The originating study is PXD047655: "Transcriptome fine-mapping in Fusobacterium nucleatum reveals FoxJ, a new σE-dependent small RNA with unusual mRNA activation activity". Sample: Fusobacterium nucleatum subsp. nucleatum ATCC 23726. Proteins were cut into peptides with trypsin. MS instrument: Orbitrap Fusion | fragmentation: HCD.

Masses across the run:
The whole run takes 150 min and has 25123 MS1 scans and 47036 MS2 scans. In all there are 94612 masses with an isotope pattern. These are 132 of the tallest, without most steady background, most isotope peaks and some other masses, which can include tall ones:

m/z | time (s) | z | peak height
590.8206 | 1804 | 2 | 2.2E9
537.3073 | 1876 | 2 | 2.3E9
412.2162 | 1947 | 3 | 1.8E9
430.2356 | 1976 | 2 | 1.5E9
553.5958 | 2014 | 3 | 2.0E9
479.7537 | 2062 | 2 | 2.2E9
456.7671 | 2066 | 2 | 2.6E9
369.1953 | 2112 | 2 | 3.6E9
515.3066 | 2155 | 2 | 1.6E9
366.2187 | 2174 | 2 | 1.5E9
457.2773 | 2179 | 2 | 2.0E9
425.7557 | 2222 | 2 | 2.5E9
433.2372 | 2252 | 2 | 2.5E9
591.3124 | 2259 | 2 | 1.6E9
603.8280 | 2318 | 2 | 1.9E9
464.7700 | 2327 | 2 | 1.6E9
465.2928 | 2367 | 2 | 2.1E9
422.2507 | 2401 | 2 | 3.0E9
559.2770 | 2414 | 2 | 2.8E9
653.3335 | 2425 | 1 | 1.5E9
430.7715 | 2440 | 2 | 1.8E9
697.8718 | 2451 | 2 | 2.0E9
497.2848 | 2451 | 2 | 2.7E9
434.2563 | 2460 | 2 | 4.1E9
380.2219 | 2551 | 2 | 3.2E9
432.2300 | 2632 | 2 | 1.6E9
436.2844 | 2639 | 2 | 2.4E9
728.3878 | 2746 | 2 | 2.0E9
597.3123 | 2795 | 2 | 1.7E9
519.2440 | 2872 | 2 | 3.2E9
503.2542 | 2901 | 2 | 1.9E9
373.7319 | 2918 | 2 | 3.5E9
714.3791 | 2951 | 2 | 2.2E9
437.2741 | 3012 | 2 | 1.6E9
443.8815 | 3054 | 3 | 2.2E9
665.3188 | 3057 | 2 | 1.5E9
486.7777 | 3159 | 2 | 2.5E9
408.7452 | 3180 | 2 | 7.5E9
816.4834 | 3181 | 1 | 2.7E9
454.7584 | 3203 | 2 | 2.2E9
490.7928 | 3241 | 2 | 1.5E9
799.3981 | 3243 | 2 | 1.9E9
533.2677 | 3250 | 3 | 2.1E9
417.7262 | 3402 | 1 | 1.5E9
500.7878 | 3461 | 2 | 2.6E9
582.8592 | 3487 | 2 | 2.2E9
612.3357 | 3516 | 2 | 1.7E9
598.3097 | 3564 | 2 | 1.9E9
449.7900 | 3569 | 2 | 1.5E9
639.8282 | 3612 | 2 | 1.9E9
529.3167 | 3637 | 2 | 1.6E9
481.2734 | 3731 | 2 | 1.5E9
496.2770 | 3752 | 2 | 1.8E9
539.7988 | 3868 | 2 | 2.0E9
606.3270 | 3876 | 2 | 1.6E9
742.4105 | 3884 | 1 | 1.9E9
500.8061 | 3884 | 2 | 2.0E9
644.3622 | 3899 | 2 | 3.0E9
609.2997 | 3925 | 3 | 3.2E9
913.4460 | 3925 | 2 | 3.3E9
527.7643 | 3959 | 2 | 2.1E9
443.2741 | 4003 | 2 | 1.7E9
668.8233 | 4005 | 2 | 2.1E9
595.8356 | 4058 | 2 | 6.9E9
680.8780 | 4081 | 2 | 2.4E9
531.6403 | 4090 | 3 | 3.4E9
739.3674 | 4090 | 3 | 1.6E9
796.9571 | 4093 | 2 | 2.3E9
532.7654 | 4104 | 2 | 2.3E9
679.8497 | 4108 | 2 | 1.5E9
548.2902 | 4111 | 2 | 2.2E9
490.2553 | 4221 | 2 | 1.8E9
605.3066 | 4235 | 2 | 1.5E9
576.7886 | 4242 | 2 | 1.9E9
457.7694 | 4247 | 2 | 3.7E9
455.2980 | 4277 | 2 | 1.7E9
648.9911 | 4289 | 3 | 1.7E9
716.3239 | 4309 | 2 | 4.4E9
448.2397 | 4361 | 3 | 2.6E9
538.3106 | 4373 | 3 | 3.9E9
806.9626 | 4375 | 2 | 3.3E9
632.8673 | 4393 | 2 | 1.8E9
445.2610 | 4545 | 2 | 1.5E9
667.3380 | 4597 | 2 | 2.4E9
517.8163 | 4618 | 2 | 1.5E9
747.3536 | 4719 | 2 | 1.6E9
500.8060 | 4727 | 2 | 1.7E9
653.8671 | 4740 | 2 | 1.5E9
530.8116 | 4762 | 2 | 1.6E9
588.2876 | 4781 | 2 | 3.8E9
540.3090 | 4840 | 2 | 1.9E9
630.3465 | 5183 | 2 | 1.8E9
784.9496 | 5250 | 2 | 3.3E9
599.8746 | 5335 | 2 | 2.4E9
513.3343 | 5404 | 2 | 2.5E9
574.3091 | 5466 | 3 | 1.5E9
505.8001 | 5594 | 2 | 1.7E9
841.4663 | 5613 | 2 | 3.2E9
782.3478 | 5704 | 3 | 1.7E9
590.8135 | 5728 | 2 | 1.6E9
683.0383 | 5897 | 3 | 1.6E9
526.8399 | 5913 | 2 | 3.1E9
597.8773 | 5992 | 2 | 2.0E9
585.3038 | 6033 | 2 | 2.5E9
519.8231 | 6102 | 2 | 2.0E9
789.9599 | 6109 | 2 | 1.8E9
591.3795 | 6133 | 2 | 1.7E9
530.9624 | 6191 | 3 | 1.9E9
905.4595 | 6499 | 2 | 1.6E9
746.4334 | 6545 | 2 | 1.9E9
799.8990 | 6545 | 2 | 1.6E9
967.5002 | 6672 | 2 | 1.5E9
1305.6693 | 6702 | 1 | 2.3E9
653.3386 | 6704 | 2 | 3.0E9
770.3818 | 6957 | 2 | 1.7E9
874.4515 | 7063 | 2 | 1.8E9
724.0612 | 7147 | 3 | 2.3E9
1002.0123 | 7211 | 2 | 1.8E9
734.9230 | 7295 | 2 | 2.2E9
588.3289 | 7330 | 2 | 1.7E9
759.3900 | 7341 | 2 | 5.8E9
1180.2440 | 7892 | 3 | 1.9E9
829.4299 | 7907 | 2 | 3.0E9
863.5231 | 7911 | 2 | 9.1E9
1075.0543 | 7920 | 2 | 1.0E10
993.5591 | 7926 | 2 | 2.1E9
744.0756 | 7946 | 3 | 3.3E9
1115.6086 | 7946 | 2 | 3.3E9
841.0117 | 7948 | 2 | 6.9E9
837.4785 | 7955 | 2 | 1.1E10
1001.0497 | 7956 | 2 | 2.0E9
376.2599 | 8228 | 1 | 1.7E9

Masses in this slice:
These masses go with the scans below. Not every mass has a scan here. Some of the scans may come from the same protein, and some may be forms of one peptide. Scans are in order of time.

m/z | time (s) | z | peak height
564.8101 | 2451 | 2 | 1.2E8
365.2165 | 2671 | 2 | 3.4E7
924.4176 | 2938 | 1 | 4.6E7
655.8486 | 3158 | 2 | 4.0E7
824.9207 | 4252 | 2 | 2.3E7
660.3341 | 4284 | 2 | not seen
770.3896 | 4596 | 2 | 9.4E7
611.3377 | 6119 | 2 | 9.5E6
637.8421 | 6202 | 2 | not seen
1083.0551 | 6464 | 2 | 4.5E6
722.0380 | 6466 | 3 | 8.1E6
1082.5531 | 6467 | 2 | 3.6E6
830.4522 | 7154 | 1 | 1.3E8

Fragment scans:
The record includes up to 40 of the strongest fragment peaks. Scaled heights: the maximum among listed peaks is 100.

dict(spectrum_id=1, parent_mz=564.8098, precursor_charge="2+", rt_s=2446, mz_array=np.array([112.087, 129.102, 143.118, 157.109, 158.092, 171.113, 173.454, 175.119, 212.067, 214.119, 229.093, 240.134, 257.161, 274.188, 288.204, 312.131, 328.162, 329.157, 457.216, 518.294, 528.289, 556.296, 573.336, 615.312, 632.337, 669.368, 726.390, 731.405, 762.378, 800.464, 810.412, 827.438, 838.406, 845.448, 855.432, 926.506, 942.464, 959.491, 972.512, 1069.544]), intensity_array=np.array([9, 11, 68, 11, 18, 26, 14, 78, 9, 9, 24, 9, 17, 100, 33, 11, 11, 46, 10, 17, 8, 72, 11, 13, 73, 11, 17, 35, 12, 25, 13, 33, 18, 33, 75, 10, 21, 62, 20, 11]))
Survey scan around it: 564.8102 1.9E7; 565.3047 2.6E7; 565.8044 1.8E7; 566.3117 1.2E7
Proposed sequence: RGDQVLGEVR
Reliability: confident
Protein: Transcription termination factor Rho (rho, Q8RG42)
Peak annotations:
| m/z | ion |
|---|---|
| 112.09 | Imm-R-NH3 |
| 157.11 | y1-H2O |
| 158.09 | y1-NH3 |
| 175.12 | y1 |
| 257.16 | y2-NH3 |
| 274.19 | y2 |
| 312.13 | b3-NH3 |
| 329.16 | b3 |
| 457.22 | b4 |
| 556.30 | p-NH3²⁺ |
| 573.34 | y5 |
| 669.37 | b6 |
| 726.39 | b7 |
| 800.46 | y7 |
| 827.44 | a8 |
| 838.41 | b8-NH3 |
| 855.43 | b8 |
| 972.51 | y9 |
Likely co-fragmented peptide: AVNNVNTEIR/2 at m/z 565.30, with b2 171.11, y2 288.20, y4 518.29, y5 632.34, y6 731.41, y7 845.45, y8 959.49

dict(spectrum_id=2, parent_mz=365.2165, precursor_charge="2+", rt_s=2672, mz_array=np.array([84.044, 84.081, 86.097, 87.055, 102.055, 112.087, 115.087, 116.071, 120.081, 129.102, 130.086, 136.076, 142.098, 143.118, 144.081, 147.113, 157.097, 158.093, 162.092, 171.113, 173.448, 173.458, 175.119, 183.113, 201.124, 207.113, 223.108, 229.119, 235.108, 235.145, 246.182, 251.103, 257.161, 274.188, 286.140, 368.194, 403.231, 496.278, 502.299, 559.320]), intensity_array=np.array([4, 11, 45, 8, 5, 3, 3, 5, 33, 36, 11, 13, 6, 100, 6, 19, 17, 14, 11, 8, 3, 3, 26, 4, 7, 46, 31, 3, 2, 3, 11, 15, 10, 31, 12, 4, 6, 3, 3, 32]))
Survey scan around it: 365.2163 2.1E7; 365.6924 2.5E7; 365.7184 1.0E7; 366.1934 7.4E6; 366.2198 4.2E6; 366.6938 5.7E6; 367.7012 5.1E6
Proposed sequence: GIGVEVR
Reliability: confident
Protein: Ribonuclease H1 N-terminal domain-containing protein (HMPREF0397_0074, D5RA39)
Peak annotations:
| m/z | ion |
|---|---|
| 84.04 | Imm-E-H2O |
| 86.10 | Imm-L/I |
| 102.06 | Imm-E |
| 112.09 | Imm-R-NH3 |
| 129.10 | int(GV-CO) |
| 143.12 | a2 |
| 157.10 | int(GV) |
| 158.09 | y1-NH3 |
| 171.11 | b2 |
| 175.12 | y1 |
| 201.12 | int(VE-CO) |
| 229.12 | int(VE) |
| 257.16 | y2-NH3 |
| 274.19 | y2 |
| 286.14 | int(GVE) |
| 403.23 | y3 |
| 502.30 | y4 |
| 559.32 | y5 |

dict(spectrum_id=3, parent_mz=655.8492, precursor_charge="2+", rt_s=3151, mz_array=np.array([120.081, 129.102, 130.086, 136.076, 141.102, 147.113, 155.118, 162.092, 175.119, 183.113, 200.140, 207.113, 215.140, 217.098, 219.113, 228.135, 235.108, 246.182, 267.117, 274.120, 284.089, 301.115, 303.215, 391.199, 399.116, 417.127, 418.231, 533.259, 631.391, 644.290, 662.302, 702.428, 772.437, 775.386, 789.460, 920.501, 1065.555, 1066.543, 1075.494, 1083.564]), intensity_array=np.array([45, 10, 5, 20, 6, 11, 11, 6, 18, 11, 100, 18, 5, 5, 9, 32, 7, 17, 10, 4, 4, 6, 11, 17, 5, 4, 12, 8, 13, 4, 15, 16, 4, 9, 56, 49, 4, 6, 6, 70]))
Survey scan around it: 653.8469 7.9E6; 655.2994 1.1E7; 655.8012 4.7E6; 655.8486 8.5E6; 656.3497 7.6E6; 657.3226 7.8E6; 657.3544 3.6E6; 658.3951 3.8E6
Proposed sequence: NIYMSASQIKR
Reliability: confident
Protein: Transcription termination factor Rho (rho, Q8RG42)
Peak annotations:
| m/z | ion |
|---|---|
| 136.08 | Imm-Y |
| 175.12 | y1 |
| 200.14 | a2 |
| 228.14 | b2 |
| 303.22 | y2 |
| 391.20 | b3 |
| 631.39 | y5 |
| 662.30 | b6-H2O |
| 702.43 | y6 |
| 772.44 | y7-NH3 |
| 789.46 | y7 |
| 920.50 | y8 |
| 1065.56 | y9-H2O |
| 1066.54 | y9-NH3 |
| 1083.56 | y9 |

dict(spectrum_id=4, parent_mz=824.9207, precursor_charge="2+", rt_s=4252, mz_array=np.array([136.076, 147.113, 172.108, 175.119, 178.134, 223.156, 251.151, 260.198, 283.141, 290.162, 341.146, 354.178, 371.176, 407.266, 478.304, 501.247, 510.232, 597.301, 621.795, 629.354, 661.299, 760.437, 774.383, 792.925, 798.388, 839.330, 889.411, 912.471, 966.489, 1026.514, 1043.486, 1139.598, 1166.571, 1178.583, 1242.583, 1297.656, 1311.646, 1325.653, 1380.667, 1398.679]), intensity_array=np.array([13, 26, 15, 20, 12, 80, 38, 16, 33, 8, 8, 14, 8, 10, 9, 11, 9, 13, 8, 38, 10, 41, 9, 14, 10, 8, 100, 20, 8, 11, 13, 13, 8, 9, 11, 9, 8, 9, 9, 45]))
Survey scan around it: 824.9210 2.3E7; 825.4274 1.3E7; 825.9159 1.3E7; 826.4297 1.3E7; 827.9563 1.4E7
Proposed sequence: HISGDINPADLGFHR
Reliability: probable
Protein: Ribonuclease H1 N-terminal domain-containing protein (HMPREF0397_0074, D5RA39)
Peak annotations:
| m/z | ion |
|---|---|
| 175.12 | y1 |
| 223.16 | a2 |
| 251.15 | b2 |
| 283.14 | int(NPA) |
| 510.23 | b5 |
| 629.35 | y5 |
| 798.39 | y7-NH3 |
| 912.47 | y8 |
| 1026.51 | y9 |
| 1139.60 | y10 |
| 1311.65 | y12 |
| 1380.67 | y13-H2O |
| 1398.68 | y13 |
Likely co-fragmented peptide: M(ox)IREDIDPGQAFIK/2 at m/z 824.92, with y1 147.11, y2 260.20, y3 407.27, y4 478.30, b5 661.30, y7 760.44, b6 774.38, b7 889.41, b9 1043.49, b11 1242.58

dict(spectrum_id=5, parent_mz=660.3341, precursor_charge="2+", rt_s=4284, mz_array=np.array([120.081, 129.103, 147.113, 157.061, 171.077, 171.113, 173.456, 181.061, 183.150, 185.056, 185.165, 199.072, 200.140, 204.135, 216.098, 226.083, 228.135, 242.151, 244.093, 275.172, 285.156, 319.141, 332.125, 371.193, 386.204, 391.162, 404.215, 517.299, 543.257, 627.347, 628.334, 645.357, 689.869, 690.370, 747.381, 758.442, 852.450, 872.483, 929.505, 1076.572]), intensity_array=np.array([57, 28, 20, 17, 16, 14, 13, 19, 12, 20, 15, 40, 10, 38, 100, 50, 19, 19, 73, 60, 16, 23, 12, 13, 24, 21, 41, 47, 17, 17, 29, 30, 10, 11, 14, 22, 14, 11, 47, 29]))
Proposed sequence: NEFGNIQLEAGK
Reliability: confident
Protein: Ribonuclease H1 N-terminal domain-containing protein (HMPREF0397_0074, D5RA39)
Peak annotations:
| m/z | ion |
|---|---|
| 120.08 | Imm-F |
| 129.10 | y1-H2O |
| 147.11 | y1 |
| 200.14 | int(NI-CO) |
| 204.14 | y2 |
| 216.10 | a2 |
| 226.08 | b2-H2O |
| 228.14 | int(NI) |
| 242.15 | int(IQ) |
| 244.09 | b2 |
| 275.17 | y3 |
| 285.16 | int(GNI) |
| 319.14 | int(FGN) |
| 371.19 | int(QLE) |
| 386.20 | y4-H2O |
| 391.16 | b3 |
| 404.22 | y4 |
| 517.30 | y5 |
| 627.35 | y6-H2O |
| 628.33 | y6-NH3 |
| 645.36 | y6 |
| 758.44 | y7 |
| 872.48 | y8 |
| 929.51 | y9 |
| 1076.57 | y10 |

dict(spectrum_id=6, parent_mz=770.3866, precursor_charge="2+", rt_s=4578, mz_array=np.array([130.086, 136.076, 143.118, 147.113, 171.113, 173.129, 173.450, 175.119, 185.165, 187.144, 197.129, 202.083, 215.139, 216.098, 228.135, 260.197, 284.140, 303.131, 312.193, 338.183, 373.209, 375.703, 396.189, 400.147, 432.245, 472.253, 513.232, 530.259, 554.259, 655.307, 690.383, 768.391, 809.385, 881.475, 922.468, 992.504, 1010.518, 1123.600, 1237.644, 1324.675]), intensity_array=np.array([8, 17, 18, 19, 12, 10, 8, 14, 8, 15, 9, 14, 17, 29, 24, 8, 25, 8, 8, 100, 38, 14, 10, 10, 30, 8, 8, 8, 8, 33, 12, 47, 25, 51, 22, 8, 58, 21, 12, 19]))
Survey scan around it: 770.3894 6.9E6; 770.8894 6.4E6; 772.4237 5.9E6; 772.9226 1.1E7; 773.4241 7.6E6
Proposed sequence: TNSNLEIITTDYR
Reliability: confident
Protein: CobW/P47K family protein (HMPREF0397_1388, D5RDV3)
Peak annotations:
| m/z | ion |
|---|---|
| 136.08 | Imm-Y |
| 175.12 | y1 |
| 187.14 | int(IT-CO) |
| 197.13 | int(IT-H2O) |
| 202.08 | int(NS) |
| 215.14 | int(IT) |
| 216.10 | b2 |
| 228.14 | int(NL) |
| 303.13 | b3 |
| 338.18 | y2 |
| 400.15 | b4-NH3 |
| 513.23 | b5-NH3 |
| 530.26 | b5 |
| 554.26 | y4 |
| 655.31 | y5 |
| 768.39 | y6 |
| 881.48 | y7 |
| 992.50 | y8-H2O |
| 1010.52 | y8 |
| 1123.60 | y9 |
| 1237.64 | y10 |
| 1324.68 | y11 |

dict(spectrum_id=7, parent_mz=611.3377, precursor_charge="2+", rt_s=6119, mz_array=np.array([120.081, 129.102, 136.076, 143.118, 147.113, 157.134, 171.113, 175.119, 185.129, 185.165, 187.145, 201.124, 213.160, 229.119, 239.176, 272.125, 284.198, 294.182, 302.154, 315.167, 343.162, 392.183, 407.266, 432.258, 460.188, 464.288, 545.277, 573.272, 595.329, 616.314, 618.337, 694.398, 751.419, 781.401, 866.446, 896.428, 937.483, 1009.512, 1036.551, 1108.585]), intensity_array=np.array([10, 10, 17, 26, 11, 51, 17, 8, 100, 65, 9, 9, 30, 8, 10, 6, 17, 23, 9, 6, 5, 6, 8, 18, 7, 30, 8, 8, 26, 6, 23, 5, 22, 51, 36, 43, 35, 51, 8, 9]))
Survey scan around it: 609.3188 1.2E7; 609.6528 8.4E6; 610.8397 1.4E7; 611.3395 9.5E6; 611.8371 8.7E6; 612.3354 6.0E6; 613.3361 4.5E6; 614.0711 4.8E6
Proposed sequence: LVIDYWSLGR
Reliability: confident
Protein: Ribonuclease H1 N-terminal domain-containing protein (HMPREF0397_0074, D5RA39)
Peak annotations:
| m/z | ion |
|---|---|
| 136.08 | Imm-Y |
| 175.12 | y1 |
| 185.17 | a2 |
| 213.16 | b2 |
| 392.18 | int(IDY) |
| 432.26 | y4 |
| 618.34 | y5 |
| 781.40 | y6 |
| 896.43 | y7 |
| 1009.51 | y8 |
| 1108.59 | y9 |

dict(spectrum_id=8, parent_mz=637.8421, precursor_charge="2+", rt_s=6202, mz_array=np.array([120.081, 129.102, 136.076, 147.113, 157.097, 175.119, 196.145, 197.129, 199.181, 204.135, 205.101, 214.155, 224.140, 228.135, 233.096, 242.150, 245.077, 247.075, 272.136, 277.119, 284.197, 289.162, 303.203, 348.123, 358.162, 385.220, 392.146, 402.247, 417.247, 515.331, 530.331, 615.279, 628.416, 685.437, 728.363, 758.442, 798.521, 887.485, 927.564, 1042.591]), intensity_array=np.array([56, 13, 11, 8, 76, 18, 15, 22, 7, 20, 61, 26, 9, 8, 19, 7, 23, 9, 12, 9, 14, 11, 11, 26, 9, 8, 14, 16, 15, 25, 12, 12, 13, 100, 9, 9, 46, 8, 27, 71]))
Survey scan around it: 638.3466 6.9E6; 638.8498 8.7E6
Proposed sequence: TMDELGLLLNR
Reliability: confident
Protein: CobW/P47K family protein (HMPREF0397_1388, D5RDV3)
Peak annotations:
| m/z | ion |
|---|---|
| 175.12 | y1 |
| 205.10 | a2 |
| 228.14 | int(LN) |
| 233.10 | b2 |
| 245.08 | int(DE) |
| 247.08 | int(MD) |
| 272.14 | y2-NH3 |
| 284.20 | int(LGL) |
| 289.16 | y2 |
| 348.12 | b3 |
| 358.16 | int(DEL) |
| 385.22 | y3-NH3 |
| 402.25 | y3 |
| 515.33 | y4 |
| 628.42 | y5 |
| 685.44 | y6 |
| 798.52 | y7 |
| 927.56 | y8 |
| 1042.59 | y9 |
Likely co-fragmented peptide: QLFEDILNVGK/2 at m/z 638.35, with y1 147.11, y2 204.14, b2 242.15, y3 303.20, y4 417.25, y5 530.33, y7 758.44, y8 887.49

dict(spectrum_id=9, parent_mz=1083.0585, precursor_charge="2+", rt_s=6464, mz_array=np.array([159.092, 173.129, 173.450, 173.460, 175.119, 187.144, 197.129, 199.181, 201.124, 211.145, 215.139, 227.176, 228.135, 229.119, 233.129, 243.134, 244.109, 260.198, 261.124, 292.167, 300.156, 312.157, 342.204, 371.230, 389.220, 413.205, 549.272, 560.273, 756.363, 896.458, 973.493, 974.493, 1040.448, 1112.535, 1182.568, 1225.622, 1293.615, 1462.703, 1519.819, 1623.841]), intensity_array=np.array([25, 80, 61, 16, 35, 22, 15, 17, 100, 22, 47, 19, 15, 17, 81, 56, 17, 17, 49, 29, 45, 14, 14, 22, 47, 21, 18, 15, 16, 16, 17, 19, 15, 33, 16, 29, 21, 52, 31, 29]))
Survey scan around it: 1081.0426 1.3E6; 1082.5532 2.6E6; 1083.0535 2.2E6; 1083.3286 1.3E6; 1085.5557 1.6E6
Proposed sequence: TVLPYKPSVEFFSMDYIK as its M+1 isotope
Reliability: possible
Protein: DUF4299 domain-containing protein (HMPREF0397_1356, D5RDS1), if the peptide is right
Peak annotations:
| m/z | ion |
|---|---|
| 173.13 | a2 |
| 201.12 | b2 |
| 260.20 | y2 |
| 389.22 | int(PYK) |
| 413.21 | int(PSVE) |
| 560.27 | int(PSVEF) |
| 756.36 | y6 |
| 973.49 | y16-H2O²⁺ |
| 1462.70 | y12 |

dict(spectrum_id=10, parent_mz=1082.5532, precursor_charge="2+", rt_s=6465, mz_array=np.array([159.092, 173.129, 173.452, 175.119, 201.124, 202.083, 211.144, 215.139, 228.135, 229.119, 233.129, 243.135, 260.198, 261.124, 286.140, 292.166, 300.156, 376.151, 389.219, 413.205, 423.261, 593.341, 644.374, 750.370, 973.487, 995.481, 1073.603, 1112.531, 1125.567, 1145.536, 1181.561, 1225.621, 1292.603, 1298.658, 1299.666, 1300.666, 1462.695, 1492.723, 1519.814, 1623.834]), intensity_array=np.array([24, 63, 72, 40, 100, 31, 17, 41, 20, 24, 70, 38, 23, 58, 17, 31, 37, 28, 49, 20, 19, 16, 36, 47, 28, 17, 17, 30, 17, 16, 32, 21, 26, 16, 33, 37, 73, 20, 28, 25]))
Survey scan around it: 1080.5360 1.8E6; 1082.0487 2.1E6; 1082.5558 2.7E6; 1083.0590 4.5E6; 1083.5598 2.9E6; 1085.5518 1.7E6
Proposed sequence: SLSAQALSIFGDHQDIYAAR as its M+1 isotope
Reliability: likely
Protein: Pyruvate synthase (nifJ, D5RD18), if the peptide is right
Peak annotations:
| m/z | ion |
|---|---|
| 173.13 | a2 |
| 175.12 | y1 |
| 201.12 | b2 |
| 593.34 | y5 |
| 973.49 | y8 |
| 1145.54 | y10 |
| 1292.60 | y11 |
| 1492.72 | y13 |

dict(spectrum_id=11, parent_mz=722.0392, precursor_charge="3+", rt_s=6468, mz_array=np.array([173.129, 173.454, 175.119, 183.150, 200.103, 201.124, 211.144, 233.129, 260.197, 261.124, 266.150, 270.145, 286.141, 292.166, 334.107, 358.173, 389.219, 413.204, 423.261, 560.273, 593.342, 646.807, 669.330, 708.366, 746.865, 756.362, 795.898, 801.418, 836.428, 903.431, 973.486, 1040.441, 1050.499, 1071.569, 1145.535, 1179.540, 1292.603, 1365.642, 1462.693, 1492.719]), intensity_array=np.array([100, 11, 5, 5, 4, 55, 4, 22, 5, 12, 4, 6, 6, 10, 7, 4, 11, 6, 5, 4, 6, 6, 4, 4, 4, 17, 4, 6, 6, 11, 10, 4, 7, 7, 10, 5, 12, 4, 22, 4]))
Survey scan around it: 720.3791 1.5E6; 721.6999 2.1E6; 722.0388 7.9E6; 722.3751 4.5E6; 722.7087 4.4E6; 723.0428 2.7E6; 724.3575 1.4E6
Proposed sequence: TVLPYKPSVEFFSMDYIK
Reliability: confident
Protein: DUF4299 domain-containing protein (HMPREF0397_1356, D5RDS1)
Peak annotations:
| m/z | ion |
|---|---|
| 173.13 | a2 |
| 183.15 | int(LP-CO) |
| 201.12 | b2 |
| 211.14 | int(LP) |
| 233.13 | int(PY-CO) |
| 260.20 | y2 |
| 261.12 | int(PY) |
| 292.17 | int(YK) |
| 334.11 | int(SMD) |
| 389.22 | int(PYK) |
| 413.20 | int(PSVE) |
| 423.26 | y3 |
| 560.27 | int(PSVEF) |
| 669.33 | y5 |
| 756.36 | y6 |
| 795.90 | y13²⁺ |
| 903.43 | y7 |
| 973.49 | y16-H2O²⁺ |
| 1050.50 | y8 |
| 1179.54 | y9 |
| 1365.64 | y11 |
| 1462.69 | y12 |

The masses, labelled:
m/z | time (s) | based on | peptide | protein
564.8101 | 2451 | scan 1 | RGDQVLGEVR | rho
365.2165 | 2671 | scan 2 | GIGVEVR | Ribonuclease H1 N-terminal domain-containing protein (D5RA39)
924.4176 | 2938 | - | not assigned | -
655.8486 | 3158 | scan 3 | NIYMSASQIKR | rho
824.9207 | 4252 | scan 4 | HISGDINPADLGFHR | Ribonuclease H1 N-terminal domain-containing protein (D5RA39)
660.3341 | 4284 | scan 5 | NEFGNIQLEAGK | Ribonuclease H1 N-terminal domain-containing protein (D5RA39)
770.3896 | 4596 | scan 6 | TNSNLEIITTDYR | CobW/P47K family protein (D5RDV3)
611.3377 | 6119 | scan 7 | LVIDYWSLGR | Ribonuclease H1 N-terminal domain-containing protein (D5RA39)
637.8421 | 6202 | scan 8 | TMDELGLLLNR | CobW/P47K family protein (D5RDV3)
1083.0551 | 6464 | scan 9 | TVLPYKPSVEFFSMDYIK as its M+1 isotope (only a guess) | DUF4299 domain-containing protein (D5RDS1), if the peptide is right
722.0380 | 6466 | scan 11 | TVLPYKPSVEFFSMDYIK | DUF4299 domain-containing protein (D5RDS1)
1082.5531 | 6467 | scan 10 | SLSAQALSIFGDHQDIYAAR as its M+1 isotope (uncertain) | nifJ, if the peptide is right
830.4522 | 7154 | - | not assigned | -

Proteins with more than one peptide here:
- Scans 1 and 3: 2 peptides of Transcription termination factor Rho (rho, Q8RG42). These scans cover residues 70-80 and 85-94 of its 413 residues.
- Scans 2, 4, 5 and 7: 4 peptides of Ribonuclease H1 N-terminal domain-containing protein (HMPREF0397_0074, D5RA39). These scans cover residues 82-88, 118-129, 160-169 and 202-216 of its 216 residues.
- Scans 6 and 8: 2 peptides of CobW/P47K family protein (HMPREF0397_1388, D5RDV3). These scans cover residues 168-180 and 224-234 of its 294 residues.